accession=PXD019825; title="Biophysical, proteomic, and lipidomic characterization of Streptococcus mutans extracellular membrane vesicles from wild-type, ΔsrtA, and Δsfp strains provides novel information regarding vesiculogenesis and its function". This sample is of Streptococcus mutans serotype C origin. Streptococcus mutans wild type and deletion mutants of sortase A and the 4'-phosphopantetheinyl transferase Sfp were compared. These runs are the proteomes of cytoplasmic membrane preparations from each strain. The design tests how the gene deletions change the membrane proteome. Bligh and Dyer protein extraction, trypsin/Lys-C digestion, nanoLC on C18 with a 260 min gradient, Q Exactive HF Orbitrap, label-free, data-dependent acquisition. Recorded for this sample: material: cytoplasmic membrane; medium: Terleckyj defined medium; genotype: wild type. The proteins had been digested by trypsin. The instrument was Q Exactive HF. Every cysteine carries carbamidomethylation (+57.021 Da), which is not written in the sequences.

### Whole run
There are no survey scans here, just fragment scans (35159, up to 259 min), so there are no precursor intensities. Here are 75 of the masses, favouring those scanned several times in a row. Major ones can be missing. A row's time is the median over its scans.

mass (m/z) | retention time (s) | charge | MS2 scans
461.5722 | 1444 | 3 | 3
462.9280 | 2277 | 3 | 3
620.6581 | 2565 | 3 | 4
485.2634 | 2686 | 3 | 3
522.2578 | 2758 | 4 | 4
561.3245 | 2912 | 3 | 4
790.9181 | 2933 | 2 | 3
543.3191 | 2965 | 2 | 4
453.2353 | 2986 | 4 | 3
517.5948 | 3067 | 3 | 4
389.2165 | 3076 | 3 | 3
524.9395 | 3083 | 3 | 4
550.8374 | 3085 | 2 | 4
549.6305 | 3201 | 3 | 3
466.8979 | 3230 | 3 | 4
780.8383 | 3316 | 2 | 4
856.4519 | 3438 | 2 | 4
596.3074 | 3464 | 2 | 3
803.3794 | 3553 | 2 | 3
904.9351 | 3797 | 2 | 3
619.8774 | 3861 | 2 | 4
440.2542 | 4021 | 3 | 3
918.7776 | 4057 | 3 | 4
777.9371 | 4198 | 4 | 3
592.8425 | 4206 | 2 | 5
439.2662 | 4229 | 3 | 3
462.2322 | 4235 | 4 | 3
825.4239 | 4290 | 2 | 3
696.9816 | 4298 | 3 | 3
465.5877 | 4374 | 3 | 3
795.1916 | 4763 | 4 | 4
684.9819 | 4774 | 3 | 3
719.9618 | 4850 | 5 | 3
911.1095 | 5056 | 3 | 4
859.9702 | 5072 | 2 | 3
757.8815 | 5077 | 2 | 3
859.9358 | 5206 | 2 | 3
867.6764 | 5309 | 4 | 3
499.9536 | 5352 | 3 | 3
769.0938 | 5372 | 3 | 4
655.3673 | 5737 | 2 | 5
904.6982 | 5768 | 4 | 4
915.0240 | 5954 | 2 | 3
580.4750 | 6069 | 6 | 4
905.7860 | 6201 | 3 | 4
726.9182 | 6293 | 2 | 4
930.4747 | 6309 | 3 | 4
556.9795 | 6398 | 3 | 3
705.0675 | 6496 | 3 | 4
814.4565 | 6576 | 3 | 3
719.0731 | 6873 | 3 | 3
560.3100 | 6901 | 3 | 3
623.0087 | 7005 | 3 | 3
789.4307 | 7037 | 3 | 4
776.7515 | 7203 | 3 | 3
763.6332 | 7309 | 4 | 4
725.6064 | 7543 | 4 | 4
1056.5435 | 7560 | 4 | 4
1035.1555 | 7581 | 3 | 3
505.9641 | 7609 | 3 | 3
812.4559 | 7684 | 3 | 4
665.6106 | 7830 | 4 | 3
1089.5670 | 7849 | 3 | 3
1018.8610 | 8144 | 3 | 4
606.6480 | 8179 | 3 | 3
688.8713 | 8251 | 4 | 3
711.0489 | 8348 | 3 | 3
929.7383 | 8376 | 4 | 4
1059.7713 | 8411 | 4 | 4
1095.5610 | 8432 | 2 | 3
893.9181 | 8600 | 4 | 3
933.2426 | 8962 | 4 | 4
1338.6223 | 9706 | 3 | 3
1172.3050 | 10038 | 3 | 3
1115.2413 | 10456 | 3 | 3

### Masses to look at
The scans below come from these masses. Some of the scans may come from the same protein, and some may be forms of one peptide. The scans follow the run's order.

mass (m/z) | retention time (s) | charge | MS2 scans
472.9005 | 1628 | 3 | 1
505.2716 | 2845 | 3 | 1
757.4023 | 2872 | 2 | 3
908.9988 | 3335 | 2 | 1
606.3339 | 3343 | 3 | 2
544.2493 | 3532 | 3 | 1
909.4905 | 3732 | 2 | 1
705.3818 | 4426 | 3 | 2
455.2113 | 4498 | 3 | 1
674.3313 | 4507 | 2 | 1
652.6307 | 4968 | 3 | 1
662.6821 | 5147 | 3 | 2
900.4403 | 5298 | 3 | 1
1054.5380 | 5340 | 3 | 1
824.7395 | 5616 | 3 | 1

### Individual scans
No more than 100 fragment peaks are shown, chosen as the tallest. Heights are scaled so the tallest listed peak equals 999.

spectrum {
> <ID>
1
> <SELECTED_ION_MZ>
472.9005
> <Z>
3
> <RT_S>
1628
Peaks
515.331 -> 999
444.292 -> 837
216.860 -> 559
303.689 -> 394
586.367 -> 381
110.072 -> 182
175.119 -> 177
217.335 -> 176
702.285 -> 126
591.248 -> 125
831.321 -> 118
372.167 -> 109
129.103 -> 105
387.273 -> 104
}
Interpretation: AYHSDQEAAGLVR (confident, 99%)
Peak identities: 110.07 [imm(H)] | 175.12 [y1] | 372.17 [b3] | 387.27 [y3] | 444.29 [y4] | 515.33 [y5] | 586.37 [y6] | 702.29 [b6] | 831.32 [b7]

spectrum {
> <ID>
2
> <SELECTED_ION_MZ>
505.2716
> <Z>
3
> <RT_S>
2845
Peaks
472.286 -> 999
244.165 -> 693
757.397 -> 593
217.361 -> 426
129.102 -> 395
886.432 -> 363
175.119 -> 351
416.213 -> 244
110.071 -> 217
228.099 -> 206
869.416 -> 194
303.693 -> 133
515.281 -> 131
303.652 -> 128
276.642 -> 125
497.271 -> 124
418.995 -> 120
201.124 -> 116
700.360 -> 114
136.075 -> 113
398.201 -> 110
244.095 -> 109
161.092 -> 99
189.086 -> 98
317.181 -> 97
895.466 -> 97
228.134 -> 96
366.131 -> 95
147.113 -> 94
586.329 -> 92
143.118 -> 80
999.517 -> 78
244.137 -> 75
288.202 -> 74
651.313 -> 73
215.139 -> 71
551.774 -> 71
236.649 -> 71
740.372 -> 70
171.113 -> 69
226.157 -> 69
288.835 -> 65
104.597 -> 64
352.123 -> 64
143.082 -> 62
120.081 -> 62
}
Interpretation: TSGVAVIEGNNPSLR (confident, 99%)
Peak identities: 143.12 [VA-CO internal] | 161.09 [a2] | 171.11 [VA internal] | 175.12 [y1] | 189.09 [b2] | 201.12 [SL internal] | 228.10 [b3-H2O] | 228.13 [y4-NH3++] | 236.65 [y4++] | 288.20 [y2] | 398.20 [b5-H2O] | 416.21 [b5] | 472.29 [y4] | 497.27 [b6-H2O] | 515.28 [b6] | 586.33 [y5] | 700.36 [y6] | 740.37 [y7-NH3] | 757.40 [b8] | 869.42 [y8-NH3] | 886.43 [y8] | 999.52 [y9]

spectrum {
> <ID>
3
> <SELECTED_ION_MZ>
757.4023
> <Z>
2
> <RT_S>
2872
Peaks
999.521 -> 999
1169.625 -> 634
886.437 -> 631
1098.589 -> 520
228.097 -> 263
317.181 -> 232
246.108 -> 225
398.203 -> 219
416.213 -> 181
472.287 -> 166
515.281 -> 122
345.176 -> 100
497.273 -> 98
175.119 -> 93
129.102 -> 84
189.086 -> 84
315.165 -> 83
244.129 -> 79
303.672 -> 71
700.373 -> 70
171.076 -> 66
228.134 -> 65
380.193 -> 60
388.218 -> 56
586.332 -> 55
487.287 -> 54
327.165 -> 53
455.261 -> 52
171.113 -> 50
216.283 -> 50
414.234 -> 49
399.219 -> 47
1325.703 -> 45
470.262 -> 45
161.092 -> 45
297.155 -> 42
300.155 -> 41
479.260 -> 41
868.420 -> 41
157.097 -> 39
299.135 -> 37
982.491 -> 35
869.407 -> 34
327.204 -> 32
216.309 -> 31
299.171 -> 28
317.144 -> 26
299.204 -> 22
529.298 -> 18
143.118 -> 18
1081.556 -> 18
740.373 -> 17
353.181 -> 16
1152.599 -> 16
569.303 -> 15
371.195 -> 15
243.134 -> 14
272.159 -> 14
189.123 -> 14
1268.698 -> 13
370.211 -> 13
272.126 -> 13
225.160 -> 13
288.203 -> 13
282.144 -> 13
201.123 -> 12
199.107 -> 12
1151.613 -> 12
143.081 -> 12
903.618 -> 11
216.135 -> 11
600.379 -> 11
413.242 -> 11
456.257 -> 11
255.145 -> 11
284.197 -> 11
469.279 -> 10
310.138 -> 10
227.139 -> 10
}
Same neutral mass as scan 2, at another charge and at about the same time. The peaks in common include that scan's b6, y1, y2, y4, y5, y6, y8 and y9.
Interpretation: TSGVAVIEGNNPSLR (confident, 99%)
Peak identities: 129.10 [GV-CO internal] | 143.12 [VA-CO internal] | 157.10 [GV internal] | 161.09 [a2] | 171.08 [b2-H2O] | 171.11 [VA internal] | 175.12 [y1] | 189.09 [b2] | 201.12 [SL internal] | 228.10 [b3-H2O] | 228.13 [GVA internal] | 243.13 [IE internal] | 244.13 [SGV internal] | 246.11 [b3] | 282.14 [IEG-H2O internal] | 284.20 [AVI internal] | 288.20 [y2] | 299.14 [NPS internal] | 300.16 [IEG internal] | 315.17 [SGVA internal] | 317.18 [a4] | 327.17 [b4-H2O] | 327.20 [GVAV internal] | 345.18 [b4] | 388.22 [a5] | 398.20 [b5-H2O] | 413.24 [AVIE internal] | 416.21 [b5] | 455.26 [y4-NH3] | 472.29 [y4] | 487.29 [a6] | 497.27 [b6-H2O] | 515.28 [b6] | 569.30 [y5-NH3] | 586.33 [y5] | 700.37 [y6] | 740.37 [y7-NH3] | 868.42 [y8-H2O] | 869.41 [y8-NH3] | 886.44 [y8] | 982.49 [y9-NH3] | 999.52 [y9] | 1081.56 [y10-NH3] | 1098.59 [y10] | 1151.61 [y11-H2O] | 1152.60 [y11-NH3] | 1169.63 [y11] | 1268.70 [y12]

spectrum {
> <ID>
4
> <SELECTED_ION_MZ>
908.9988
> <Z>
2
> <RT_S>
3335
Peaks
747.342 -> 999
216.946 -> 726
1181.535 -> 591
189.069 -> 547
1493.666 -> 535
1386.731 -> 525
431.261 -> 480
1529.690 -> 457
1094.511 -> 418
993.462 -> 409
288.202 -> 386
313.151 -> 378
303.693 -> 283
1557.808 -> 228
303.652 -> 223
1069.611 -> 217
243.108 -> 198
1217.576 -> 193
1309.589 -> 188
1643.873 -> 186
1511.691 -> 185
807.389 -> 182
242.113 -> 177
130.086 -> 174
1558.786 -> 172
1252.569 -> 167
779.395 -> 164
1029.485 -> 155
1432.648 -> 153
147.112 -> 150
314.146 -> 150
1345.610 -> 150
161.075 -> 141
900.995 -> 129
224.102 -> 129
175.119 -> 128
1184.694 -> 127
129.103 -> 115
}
Interpretation: NQAYRPLLLTTDNGIK (probable, 90%)
Peak identities: 129.10 [y1-H2O] | 130.09 [y1-NH3] | 147.11 [y1] | 243.11 [b2] | 314.15 [b3] | 431.26 [y4] | 779.40 [b14++] | 1069.61 [b9] | 1184.69 [y11] | 1386.73 [b12] | 1557.81 [b14]

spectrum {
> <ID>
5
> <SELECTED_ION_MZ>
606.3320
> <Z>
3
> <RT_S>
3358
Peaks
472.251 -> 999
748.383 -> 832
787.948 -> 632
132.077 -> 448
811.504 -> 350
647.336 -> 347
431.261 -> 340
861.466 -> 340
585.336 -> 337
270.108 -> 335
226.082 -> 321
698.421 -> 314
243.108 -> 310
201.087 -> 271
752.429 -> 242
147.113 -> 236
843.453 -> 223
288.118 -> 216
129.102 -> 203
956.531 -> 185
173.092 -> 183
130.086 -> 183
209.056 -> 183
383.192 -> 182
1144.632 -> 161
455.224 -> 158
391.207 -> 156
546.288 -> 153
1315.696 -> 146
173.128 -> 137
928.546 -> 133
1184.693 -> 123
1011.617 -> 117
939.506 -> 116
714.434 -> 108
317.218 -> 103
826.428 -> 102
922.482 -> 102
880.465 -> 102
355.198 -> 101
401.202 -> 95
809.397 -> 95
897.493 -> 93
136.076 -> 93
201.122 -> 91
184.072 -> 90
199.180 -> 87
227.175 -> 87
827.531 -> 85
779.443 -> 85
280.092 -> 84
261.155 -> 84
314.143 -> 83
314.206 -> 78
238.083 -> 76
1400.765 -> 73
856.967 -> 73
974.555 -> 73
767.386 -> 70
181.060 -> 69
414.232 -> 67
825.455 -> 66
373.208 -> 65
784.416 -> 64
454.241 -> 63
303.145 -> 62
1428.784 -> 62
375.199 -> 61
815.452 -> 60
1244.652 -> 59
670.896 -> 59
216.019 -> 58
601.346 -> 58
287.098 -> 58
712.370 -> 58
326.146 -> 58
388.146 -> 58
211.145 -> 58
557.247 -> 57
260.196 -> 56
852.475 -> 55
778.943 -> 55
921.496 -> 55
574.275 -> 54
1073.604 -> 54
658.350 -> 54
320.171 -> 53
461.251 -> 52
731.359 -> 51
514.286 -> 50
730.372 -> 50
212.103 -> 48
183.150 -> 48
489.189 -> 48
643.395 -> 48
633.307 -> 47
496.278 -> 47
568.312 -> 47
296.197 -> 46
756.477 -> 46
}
The same neutral mass as scan 4, at another charge and at about the same time. The peaks in common include scan 4's b2, b3, y1, y4 and y11.
Interpretation: NQAYRPLLLTTDNGIK (probable, 90%)
Peak identities: 129.10 [y1-H2O] | 130.09 [y1-NH3] | 136.08 [imm(Y)] | 147.11 [y1] | 226.08 [b2-NH3] | 243.11 [b2] | 260.20 [y2] | 287.10 [DNG internal] | 314.14 [b3] | 317.22 [y3] | 388.15 [TDNG internal] | 391.21 [AYR internal] | 414.23 [y4-NH3] | 431.26 [y4] | 546.29 [y5] | 633.31 [b5] | 647.34 [y6] | 670.90 [y12++] | 731.36 [y7-NH3] | 748.38 [y7] | 752.43 [y13++] | 778.94 [y14-H2O++] | 779.44 [y14-H2O++ M+1] | 787.95 [y14++] | 815.45 [a7] | 826.43 [b7-NH3] | 843.45 [b7] | 861.47 [y8] | 939.51 [b8-NH3] | 956.53 [b8] | 974.56 [y9] | 1184.69 [y11]
Apparently also in the isolation window: AESIIILPNNK [z=2] - 201.09 [b2] | 261.16 [y2] | 288.12 [b3] | 375.20 [y3] | 401.20 [b4] | 472.25 [y4] | 514.29 [b5] | 585.34 [y5] | 698.42 [y6] | 811.50 [y7] | 1011.62 [y9]

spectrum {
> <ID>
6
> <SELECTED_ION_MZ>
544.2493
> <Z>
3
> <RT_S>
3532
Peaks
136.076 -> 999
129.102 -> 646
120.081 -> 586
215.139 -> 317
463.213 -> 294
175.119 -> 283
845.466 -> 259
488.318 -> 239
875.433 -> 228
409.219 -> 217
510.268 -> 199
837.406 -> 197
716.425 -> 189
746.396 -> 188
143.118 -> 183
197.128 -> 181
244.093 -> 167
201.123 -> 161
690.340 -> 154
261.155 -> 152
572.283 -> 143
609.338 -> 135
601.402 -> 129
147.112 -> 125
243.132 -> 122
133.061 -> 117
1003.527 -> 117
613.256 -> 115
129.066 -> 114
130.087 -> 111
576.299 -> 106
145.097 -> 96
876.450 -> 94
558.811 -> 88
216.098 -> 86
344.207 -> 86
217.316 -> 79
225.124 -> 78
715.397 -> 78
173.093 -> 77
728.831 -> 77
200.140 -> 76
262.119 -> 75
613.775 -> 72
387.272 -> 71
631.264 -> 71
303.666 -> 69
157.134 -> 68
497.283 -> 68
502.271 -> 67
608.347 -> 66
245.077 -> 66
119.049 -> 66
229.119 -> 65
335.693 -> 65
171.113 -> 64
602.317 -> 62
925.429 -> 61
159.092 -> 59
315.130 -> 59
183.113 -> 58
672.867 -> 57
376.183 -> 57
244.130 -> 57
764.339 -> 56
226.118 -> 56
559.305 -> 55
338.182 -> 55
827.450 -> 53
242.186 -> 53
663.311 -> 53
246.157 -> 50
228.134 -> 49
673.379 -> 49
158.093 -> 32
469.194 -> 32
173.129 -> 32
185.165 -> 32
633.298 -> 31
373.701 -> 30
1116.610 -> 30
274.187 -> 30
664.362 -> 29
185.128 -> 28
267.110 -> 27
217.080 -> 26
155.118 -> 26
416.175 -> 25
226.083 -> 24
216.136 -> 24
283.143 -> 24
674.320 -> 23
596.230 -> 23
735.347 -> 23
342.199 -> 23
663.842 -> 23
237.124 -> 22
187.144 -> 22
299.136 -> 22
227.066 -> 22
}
Interpretation: DQATNTYFNISDNK (confident, 99%)
Peak identities: 120.08 [imm(F)] | 129.10 [y1-H2O] | 130.09 [y1-NH3] | 136.08 [imm(Y)] | 147.11 [y1] | 216.10 [a2] | 226.08 [b2-H2O] | 227.07 [b2-NH3] | 244.09 [b2] | 244.13 [y2-NH3] | 261.16 [y2] | 315.13 [b3] | 376.18 [y3] | 416.18 [b4] | 463.21 [y4] | 576.30 [y5] | 613.26 [b6-H2O] | 631.26 [b6] | 690.34 [y6] | 837.41 [y7]
Apparently also in the isolation window: EIEDITLVR [z=2] - 175.12 [y1] | 243.13 [b2] | 274.19 [y2] | 387.27 [y3] | 488.32 [y4] | 601.40 [y5] | 716.43 [y6] | 845.47 [y7]

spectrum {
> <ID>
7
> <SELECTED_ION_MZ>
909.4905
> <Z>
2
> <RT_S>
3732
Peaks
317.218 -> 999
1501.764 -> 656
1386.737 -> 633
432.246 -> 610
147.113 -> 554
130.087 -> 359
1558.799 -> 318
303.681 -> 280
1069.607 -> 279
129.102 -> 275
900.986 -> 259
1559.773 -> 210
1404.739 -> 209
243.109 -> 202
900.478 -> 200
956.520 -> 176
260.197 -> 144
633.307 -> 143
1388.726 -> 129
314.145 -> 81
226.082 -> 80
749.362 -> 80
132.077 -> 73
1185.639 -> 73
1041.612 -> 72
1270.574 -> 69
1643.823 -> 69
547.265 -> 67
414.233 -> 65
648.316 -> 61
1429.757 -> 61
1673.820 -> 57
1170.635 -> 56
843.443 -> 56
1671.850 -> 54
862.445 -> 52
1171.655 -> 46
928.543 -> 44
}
Compared with scan 4, this peptide measures about 0.98 Da heavier. The peaks in common include that scan's b2, b3, b9, b12 and y1. Shifted by that mass: that scan's b14 to 1558.80, y4 to 432.25.
Interpretation: NQAYRPLLLTTDN[Deamidated]GIK (confident, 99%)
Peak identities: 129.10 [y1-H2O] | 130.09 [y1-NH3] | 147.11 [y1] | 226.08 [b2-NH3] | 243.11 [b2] | 260.20 [y2] | 314.15 [b3] | 317.22 [y3] | 414.23 [y4-H2O] | 432.25 [y4] | 547.27 [y5] | 633.31 [b5] | 648.32 [y6] | 749.36 [y7] | 843.44 [b7] | 862.45 [y8] | 900.48 [p-H2O++] | 900.99 [p-NH3++] | 956.52 [b8] | 1041.61 [a9] | 1069.61 [b9] | 1386.74 [b12] | 1501.76 [b13] | 1558.80 [b14] | 1671.85 [b15]

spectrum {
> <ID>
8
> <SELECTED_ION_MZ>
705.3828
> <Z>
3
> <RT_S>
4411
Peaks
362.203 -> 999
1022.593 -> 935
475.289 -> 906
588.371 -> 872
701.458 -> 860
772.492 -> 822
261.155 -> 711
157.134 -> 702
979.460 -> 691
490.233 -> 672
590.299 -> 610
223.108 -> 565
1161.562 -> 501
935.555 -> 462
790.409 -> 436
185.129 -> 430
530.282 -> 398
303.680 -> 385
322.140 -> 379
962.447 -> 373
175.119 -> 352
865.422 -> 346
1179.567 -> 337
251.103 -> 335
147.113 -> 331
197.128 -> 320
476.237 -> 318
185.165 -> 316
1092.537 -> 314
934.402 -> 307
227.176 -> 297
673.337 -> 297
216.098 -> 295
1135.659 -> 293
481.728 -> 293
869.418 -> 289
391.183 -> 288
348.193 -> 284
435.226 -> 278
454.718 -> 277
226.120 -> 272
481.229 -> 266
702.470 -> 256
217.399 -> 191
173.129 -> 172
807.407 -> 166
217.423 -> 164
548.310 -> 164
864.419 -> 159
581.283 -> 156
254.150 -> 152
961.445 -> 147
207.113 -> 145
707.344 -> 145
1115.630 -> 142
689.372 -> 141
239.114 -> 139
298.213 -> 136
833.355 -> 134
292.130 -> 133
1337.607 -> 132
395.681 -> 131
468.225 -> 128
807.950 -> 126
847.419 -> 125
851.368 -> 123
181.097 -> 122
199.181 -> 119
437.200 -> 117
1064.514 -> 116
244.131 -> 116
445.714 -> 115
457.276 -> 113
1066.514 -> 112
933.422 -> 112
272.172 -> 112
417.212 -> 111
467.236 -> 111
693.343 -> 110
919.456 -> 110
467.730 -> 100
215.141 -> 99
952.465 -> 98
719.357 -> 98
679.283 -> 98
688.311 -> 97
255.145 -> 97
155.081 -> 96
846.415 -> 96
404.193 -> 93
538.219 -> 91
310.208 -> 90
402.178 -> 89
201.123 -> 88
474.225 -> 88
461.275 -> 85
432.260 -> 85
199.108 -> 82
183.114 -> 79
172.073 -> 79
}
Interpretation: KYTHYNTALSYALLLTNK (confident, 99%)
Peak identities: 147.11 [y1] | 157.13 [AL-CO internal] | 173.13 [LS-CO internal] | 183.11 [LS-H2O internal] | 185.13 [AL internal] | 197.13 [LT-H2O internal] | 199.18 [LL-CO internal] | 201.12 [LS internal] | 215.14 [LT internal] | 216.10 [NT internal] | 223.11 [SY-CO internal] | 227.18 [LL internal] | 239.11 [TH internal] | 244.13 [y2-NH3] | 251.10 [SY internal] | 261.16 [y2] | 298.21 [ALL internal] | 322.14 [SYA internal] | 348.19 [YAL internal] | 362.20 [y3] | 395.68 [b6-NH3++] | 402.18 [YTH internal] | 404.19 [b6++] | 435.23 [ALSY internal] | 445.71 [b7-H2O++] | 454.72 [b7++] | 457.28 [y4-H2O] | 461.28 [YALL internal] | 475.29 [y4] | 481.23 [b8-H2O++] | 481.73 [b8-NH3++] | 490.23 [b8++] | 530.28 [b4] | 581.28 [b10-H2O++] | 588.37 [y5] | 590.30 [b10++] | 693.34 [b5] | 701.46 [y6] | 707.34 [b12++] | 772.49 [y7] | 935.56 [y8] | 961.45 [b8-H2O] | 962.45 [b8-NH3] | 979.46 [b8] | 1022.59 [y9] | 1092.54 [b9] | 1135.66 [y10] | 1161.56 [b10-H2O] | 1179.57 [b10]

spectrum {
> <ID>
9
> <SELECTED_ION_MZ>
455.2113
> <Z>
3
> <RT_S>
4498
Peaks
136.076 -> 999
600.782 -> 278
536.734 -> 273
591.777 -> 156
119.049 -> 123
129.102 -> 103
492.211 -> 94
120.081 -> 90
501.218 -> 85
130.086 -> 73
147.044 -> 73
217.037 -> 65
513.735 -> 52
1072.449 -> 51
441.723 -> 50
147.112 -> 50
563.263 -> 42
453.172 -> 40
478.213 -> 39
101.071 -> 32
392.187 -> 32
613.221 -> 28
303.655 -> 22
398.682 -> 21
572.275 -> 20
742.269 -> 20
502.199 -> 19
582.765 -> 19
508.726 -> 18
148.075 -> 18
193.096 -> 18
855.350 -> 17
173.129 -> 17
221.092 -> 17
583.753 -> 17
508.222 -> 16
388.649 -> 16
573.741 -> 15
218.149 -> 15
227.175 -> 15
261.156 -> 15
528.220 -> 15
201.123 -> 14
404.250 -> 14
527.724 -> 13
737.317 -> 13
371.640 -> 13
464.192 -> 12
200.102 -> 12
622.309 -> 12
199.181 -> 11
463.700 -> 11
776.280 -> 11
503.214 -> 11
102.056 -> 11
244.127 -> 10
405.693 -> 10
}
Interpretation: YGGAFLEELQAK plus a calcium ion in place of two protons (+37.947 Da), site not determined (possible, 40%)
Peak identities: 101.07 [imm(Q)] | 102.06 [imm(E)] | 120.08 [imm(F)] | 129.10 [y1-H2O] | 130.09 [y1-NH3] | 136.08 [imm(Y)] | 147.11 [y1] | 193.10 [a2] | 200.10 [QA internal] | 201.12 [y2-NH3] | 218.15 [y2] | 221.09 [b2] | 563.26 [y10-H2O++] | 572.28 [y10++] | 591.78 [y11-H2O++] | 600.78 [y11++] | 737.32 [y6-H2O]

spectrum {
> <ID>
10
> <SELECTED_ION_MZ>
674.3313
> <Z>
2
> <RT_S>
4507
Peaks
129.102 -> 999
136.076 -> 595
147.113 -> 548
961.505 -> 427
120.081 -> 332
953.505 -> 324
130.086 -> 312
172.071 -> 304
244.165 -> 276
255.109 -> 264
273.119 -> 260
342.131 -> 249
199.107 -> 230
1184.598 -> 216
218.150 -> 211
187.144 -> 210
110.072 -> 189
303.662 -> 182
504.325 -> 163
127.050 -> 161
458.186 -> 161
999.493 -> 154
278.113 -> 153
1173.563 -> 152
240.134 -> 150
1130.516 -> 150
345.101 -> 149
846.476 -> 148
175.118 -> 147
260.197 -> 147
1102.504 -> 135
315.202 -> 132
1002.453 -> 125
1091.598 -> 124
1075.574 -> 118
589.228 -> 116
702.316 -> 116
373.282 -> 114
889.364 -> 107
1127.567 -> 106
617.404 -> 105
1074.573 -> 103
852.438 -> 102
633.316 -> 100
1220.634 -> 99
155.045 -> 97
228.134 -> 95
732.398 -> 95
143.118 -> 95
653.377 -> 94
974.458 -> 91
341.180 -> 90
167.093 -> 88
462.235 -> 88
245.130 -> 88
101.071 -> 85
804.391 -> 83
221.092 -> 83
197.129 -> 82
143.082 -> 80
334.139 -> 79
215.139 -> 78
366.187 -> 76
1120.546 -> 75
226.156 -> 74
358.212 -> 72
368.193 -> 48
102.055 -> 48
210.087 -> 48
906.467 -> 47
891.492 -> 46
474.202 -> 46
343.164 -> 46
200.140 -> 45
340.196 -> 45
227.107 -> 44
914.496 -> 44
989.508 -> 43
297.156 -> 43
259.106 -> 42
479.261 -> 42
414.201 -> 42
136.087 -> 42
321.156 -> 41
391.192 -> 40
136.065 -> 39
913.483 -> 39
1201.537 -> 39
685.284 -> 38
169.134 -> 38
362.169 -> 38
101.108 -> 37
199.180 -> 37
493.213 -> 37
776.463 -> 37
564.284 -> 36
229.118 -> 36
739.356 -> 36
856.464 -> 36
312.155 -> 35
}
Interpretation: YGGAFLEELQAK with a sodium ion in place of a proton (+21.982 Da) (unlocalised) (probable, 90%)
Peak identities: 101.07 [imm(Q)] | 101.11 [imm(K)] | 102.06 [imm(E)] | 120.08 [imm(F)] | 129.10 [y1-H2O] | 130.09 [y1-NH3] | 136.08 [imm(Y)] | 147.11 [y1] | 200.14 [y2-H2O] | 218.15 [y2] | 221.09 [b2] | 278.11 [b3] | 564.28 [y10++] | 739.36 [y6] | 852.44 [y7] | 889.36 [b8] | 974.46 [a9] | 999.49 [y8] | 1002.45 [b9] | 1127.57 [y10] | 1130.52 [b10] | 1184.60 [y11] | 1201.54 [b11]

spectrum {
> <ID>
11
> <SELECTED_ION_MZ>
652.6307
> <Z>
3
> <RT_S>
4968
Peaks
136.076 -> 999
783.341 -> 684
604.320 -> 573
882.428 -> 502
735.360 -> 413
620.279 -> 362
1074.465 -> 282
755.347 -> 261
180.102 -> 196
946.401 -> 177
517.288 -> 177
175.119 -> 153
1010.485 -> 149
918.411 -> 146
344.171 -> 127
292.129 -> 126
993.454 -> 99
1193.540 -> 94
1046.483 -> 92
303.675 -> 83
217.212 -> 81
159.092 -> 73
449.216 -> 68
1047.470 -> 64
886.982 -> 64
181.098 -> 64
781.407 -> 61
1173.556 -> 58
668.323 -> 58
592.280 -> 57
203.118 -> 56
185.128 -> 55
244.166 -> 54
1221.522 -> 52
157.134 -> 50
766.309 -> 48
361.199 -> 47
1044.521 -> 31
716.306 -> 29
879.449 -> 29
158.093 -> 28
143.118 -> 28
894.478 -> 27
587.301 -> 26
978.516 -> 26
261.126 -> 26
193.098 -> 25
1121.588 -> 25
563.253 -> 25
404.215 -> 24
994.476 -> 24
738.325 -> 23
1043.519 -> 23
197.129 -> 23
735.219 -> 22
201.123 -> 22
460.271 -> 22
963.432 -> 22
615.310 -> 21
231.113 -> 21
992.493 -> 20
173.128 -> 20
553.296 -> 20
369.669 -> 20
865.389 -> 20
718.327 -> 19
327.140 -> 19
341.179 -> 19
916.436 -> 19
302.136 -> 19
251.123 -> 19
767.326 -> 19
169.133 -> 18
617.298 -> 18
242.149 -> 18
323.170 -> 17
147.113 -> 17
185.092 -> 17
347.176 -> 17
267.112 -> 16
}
Interpretation: RYENGYYQFMSGVWR (confident, 99%)
Peak identities: 136.08 [imm(Y)] | 158.09 [y1-NH3] | 159.09 [imm(W)] | 175.12 [y1] | 292.13 [YQ internal] | 344.17 [y2-NH3] | 361.20 [y2] | 449.22 [b3] | 460.27 [y3] | 517.29 [y4] | 563.25 [b4] | 587.30 [y5-NH3] | 592.28 [a5] | 604.32 [y5] | 620.28 [b5] | 718.33 [y6-NH3] | 735.36 [y6] | 755.35 [a6] | 766.31 [b6-NH3] | 783.34 [b6] | 882.43 [y7] | 918.41 [a7] | 946.40 [b7] | 993.45 [y8-NH3] | 1010.49 [y8] | 1074.47 [b8] | 1173.56 [y9] | 1193.54 [a9] | 1221.52 [b9]

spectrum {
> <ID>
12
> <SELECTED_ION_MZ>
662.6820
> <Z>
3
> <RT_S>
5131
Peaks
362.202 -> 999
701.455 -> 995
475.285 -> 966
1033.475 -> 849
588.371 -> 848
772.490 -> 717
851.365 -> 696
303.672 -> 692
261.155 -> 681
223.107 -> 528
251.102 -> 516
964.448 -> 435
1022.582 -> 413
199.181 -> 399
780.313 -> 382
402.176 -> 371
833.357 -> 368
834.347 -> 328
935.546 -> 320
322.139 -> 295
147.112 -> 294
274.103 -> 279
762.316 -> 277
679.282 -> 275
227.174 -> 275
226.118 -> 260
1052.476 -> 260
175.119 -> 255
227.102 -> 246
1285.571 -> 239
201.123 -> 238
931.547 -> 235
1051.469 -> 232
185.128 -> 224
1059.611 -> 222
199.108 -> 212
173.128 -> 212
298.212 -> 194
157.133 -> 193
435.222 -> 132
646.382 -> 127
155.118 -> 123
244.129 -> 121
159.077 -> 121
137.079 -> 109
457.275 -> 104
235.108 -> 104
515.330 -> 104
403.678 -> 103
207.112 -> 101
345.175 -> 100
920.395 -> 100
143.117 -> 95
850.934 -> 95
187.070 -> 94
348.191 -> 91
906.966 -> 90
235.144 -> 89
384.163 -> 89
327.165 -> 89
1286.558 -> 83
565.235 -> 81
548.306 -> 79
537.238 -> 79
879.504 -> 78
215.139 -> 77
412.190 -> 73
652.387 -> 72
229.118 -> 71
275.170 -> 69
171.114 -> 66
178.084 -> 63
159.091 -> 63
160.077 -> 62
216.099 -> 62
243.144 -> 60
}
Relative to scan 8, the neutral mass is about 128.10 Da lighter. The peaks in common include scan 8's y2, y3, y4, y5, y6, y7, y8 and y9. Moved by the same mass: scan 8's b4 to 402.18 (b3 here), b5 to 565.24 (b4 here), b8 to 851.37 (b7 here), b9 to 964.45 (b8 here), b10 to 1051.47 (b9 here).
Interpretation: YTHYNTALSYALLLTNK (confident, 99%)
Peak identities: 147.11 [y1] | 157.13 [AL-CO internal] | 173.13 [LS-CO internal] | 185.13 [AL internal] | 199.18 [LL-CO internal] | 201.12 [LS internal] | 207.11 [YA-CO internal] | 215.14 [LT internal] | 216.10 [NT internal] | 223.11 [SY-CO internal] | 227.17 [LL internal] | 235.11 [YA internal] | 243.14 [y2-H2O] | 244.13 [y2-NH3] | 251.10 [SY internal] | 261.16 [y2] | 298.21 [ALL internal] | 322.14 [SYA internal] | 345.18 [y3-NH3] | 348.19 [YAL internal] | 362.20 [y3] | 384.16 [b3-H2O] | 402.18 [b3] | 435.22 [ALSY internal] | 457.28 [y4-H2O] | 475.29 [y4] | 565.24 [b4] | 588.37 [y5] | 679.28 [b5] | 701.46 [y6] | 762.32 [b6-H2O] | 772.49 [y7] | 833.36 [b7-H2O] | 834.35 [b7-NH3] | 851.37 [b7] | 935.55 [y8] | 964.45 [b8] | 1022.58 [y9] | 1033.48 [b9-H2O] | 1051.47 [b9] | 1052.48 [b9 M+1] | 1285.57 [b11]

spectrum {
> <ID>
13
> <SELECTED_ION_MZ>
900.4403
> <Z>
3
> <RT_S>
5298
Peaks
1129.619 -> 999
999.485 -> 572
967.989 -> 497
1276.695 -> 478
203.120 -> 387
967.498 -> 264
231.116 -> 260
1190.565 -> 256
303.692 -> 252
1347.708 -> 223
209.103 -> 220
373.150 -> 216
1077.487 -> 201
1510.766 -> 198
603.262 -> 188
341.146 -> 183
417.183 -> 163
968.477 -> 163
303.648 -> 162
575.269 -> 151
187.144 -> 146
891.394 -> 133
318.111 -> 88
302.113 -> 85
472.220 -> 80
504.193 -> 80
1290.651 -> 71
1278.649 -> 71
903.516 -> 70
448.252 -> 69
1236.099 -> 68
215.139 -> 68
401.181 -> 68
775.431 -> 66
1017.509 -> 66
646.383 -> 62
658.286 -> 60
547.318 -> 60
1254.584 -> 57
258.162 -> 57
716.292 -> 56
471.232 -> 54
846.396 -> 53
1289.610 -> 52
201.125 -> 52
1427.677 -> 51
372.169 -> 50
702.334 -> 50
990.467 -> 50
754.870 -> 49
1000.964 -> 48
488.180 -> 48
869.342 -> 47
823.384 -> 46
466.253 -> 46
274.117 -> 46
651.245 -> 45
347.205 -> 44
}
Interpretation: VMADWVPDQM[Oxidation]YAFPEKEVVTATR (probable, 90%)
Peak identities: 201.13 [VT internal] | 203.12 [a2] | 231.12 [b2] | 274.12 [DW-CO internal] | 302.11 [DW internal] | 318.11 [MAD internal] | 341.15 [PDQ internal] | 347.21 [y3] | 373.15 [ADW internal] | 401.18 [DWV internal] | 417.18 [b4] | 448.25 [y4] | 472.22 [ADWV internal] | 488.18 [PDQM[Oxidation] internal] | 504.19 [MADW internal] | 547.32 [y5] | 575.27 [a5] | 603.26 [b5] | 646.38 [y6] | 651.25 [PDQM[Oxidation]Y internal] | 702.33 [b6] | 775.43 [y7] | 903.52 [y8] | 990.47 [y17-H2O++] | 999.49 [y17++] | 1129.62 [y10] | 1190.57 [y20-H2O++] | 1254.58 [b22-NH3++] | 1276.70 [y11] | 1347.71 [y12] | 1510.77 [y13]

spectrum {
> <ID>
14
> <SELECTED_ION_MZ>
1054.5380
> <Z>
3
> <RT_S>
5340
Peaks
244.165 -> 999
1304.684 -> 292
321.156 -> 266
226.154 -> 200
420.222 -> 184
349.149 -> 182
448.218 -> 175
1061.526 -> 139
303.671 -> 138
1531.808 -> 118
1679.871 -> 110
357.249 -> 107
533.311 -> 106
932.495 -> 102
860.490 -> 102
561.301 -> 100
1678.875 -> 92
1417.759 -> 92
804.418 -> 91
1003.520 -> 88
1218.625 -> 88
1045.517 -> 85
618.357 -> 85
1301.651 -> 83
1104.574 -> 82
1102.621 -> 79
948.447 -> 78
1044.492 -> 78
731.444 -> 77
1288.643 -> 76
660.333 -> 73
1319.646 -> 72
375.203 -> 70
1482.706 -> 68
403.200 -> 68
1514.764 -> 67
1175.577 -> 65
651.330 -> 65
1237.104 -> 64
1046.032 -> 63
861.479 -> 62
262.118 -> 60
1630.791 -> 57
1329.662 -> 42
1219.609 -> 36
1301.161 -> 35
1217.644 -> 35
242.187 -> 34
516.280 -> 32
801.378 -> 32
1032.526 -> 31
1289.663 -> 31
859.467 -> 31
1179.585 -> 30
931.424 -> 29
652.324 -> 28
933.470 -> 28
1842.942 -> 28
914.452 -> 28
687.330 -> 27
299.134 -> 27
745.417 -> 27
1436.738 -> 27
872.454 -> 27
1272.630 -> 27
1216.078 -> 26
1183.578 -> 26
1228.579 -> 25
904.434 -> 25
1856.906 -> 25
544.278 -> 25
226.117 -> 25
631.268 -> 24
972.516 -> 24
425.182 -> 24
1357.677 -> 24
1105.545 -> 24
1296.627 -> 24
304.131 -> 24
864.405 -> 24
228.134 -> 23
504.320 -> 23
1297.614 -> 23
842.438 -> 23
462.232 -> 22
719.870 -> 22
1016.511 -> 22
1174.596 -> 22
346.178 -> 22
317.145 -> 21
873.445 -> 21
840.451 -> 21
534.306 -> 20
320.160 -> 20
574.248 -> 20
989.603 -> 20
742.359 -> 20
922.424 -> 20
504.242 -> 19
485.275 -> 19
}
Interpretation: GAGYVLKDQATNTYFN[Deamidated]ISDNKEINFLPK (unlikely, 30%)
Peak identities: 226.15 [y2-H2O] | 228.13 [IN internal] | 242.19 [LK internal] | 244.17 [y2] | 262.12 [NF internal] | 299.13 [TNT-H2O internal] | 317.15 [TNT internal] | 320.16 [GYV internal] | 321.16 [a4] | 349.15 [b4] | 357.25 [y3] | 375.20 [INF internal] | 420.22 [a5] | 448.22 [b5] | 485.28 [LKDQ internal] | 504.24 [EINF internal] | 504.32 [y4] | 533.31 [a6] | 544.28 [b11-NH3++] | 561.30 [b6] | 618.36 [y5] | 651.33 [b13-H2O++] | 660.33 [b13++] | 731.44 [y6] | 804.42 [b8] | 840.45 [y14++] | 860.49 [y7] | 864.41 [b16-NH3++] | 932.50 [b9] | 1003.52 [b10] | 1102.62 [y9] | 1104.57 [b11] | 1179.59 [y20++] | 1216.08 [b22++] | 1217.64 [y10] | 1218.63 [b12] | 1228.58 [y21-NH3++] | 1237.10 [y21++] | 1272.63 [b23++] | 1301.16 [y22++] | 1301.65 [b13-H2O] | 1304.68 [y11] | 1319.65 [b13] | 1329.66 [b24++] | 1357.68 [y23++] | 1417.76 [y12] | 1482.71 [b14] | 1514.76 [y13-H2O] | 1679.87 [y14] | 1842.94 [y15]

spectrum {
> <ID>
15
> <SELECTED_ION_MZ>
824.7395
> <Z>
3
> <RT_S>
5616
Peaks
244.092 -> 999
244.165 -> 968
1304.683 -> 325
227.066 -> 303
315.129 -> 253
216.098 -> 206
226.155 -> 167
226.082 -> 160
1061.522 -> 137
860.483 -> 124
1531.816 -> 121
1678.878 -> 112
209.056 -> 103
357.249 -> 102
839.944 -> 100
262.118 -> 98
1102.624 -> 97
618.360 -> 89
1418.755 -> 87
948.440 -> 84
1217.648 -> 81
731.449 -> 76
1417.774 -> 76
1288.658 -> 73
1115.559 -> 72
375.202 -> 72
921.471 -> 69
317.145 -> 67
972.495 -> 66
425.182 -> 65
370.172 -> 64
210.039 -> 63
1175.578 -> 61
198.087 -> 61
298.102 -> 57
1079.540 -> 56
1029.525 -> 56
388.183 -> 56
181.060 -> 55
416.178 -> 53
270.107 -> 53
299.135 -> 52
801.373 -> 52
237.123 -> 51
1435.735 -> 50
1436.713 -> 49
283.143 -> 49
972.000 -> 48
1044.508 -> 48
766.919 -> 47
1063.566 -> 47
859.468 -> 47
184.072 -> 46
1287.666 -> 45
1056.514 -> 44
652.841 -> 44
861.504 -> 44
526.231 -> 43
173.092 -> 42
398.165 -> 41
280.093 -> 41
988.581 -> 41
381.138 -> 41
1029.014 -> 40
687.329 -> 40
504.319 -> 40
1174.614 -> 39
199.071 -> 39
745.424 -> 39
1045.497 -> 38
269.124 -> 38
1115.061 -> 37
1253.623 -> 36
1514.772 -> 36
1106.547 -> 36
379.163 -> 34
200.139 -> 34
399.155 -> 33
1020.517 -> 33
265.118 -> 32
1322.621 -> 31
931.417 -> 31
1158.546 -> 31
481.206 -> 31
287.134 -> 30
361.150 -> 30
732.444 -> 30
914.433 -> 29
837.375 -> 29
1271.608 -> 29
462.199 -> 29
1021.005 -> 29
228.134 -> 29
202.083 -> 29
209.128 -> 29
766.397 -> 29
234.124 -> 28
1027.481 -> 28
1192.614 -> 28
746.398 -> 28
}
Against scan 6, this peptide measures about 841.47 Da heavier. Recurring here: that scan's b2, b3 and b4. Shifted by that mass: scan 6's y1 to 988.58 (y8 here), y2 to 1102.62 (y9 here), y3 to 1217.65 (y10 here), y4 to 1304.68 (y11 here), y5 to 1417.77 (y12 here).
Interpretation: DQATNTYFNISDNKEINFLPK (confident, 99%)
Peak identities: 173.09 [AT internal] | 200.14 [NI-CO internal] | 216.10 [a2] | 226.08 [b2-H2O] | 226.16 [y2-H2O] | 227.07 [b2-NH3] | 228.13 [NI internal] | 234.12 [FN-CO internal] | 237.12 [TY-CO internal] | 244.09 [b2] | 244.17 [y2] | 262.12 [FN internal] | 265.12 [TY internal] | 287.13 [a3] | 298.10 [b3-NH3] | 299.14 [TNT-H2O internal] | 315.13 [b3] | 317.15 [TNT internal] | 357.25 [y3] | 361.15 [NTY-H2O internal] | 375.20 [FNI internal] | 379.16 [NTY internal] | 388.18 [a4] | 398.17 [b4-H2O] | 399.16 [b4-NH3] | 416.18 [b4] | 425.18 [YFN internal] | 504.32 [y4] | 526.23 [NTYF internal] | 618.36 [y5] | 652.84 [y11++] | 731.45 [y6] | 766.40 [y13++] | 839.94 [y14++] | 860.48 [y7] | 921.47 [y15++] | 972.00 [y16++] | 972.50 [y16++ M+1] | 988.58 [y8] | 1020.52 [y17-NH3++] | 1029.01 [y17++] | 1079.54 [y18++] | 1102.62 [y9] | 1106.55 [y19-NH3++] | 1115.06 [y19++] | 1115.56 [y19++ M+1] | 1217.65 [y10] | 1287.67 [y11-NH3] | 1304.68 [y11] | 1417.77 [y12] | 1514.77 [y13-NH3] | 1531.82 [y13] | 1678.88 [y14]

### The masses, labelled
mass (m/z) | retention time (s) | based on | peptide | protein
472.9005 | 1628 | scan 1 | AYHSDQEAAGLVR | gtfB (or a close relative)
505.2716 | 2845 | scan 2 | TSGVAVIEGNNPSLR | gtfB (or a close relative)
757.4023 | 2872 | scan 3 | TSGVAVIEGNNPSLR | gtfB (or a close relative)
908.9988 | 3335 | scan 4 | NQAYRPLLLTTDNGIK | gtfB (or a close relative)
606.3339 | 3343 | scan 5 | NQAYRPLLLTTDNGIK | gtfB (or a close relative)
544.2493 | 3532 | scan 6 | DQATNTYFNISDNK | gtfB
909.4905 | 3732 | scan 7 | NQAYRPLLLTTDN[Deamidated]GIK | gtfB (or a close relative)
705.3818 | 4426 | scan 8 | KYTHYNTALSYALLLTNK | gtfB (or a close relative)
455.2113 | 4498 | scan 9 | YGGAFLEELQAK, carrying a calcium ion in place of two protons (+37.947 Da) at an undetermined site (only a guess) | gtfB (or a close relative), if the peptide is right
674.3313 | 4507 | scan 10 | YGGAFLEELQAK + a sodium ion in place of a proton (+21.982 Da) (site open) | gtfB (or a close relative)
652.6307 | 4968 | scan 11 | RYENGYYQFMSGVWR | gtfB
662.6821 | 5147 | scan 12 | YTHYNTALSYALLLTNK | gtfB (or a close relative)
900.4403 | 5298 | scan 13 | VMADWVPDQM[Oxidation]YAFPEKEVVTATR | gtfB
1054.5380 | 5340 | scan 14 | GAGYVLKDQATNTYFN[Deamidated]ISDNKEINFLPK (only a guess) | gtfB, if the peptide is right
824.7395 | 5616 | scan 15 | DQATNTYFNISDNKEINFLPK | gtfB

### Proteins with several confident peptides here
- Scans 1, 2, 3, 4, 5, 6, 7, 8, 10, 11, 12, 13 and 15: 10 peptides of Glucosyltransferase-I (gtfB, P08987). These scans cover residues 608-625, 704-718, 735-763, 926-948, 981-992, 1038-1058 and 1148-1162 of its 1476 residues. 6 of the peptides could also come from a close relative. Scans 9 and 14 may belong here too.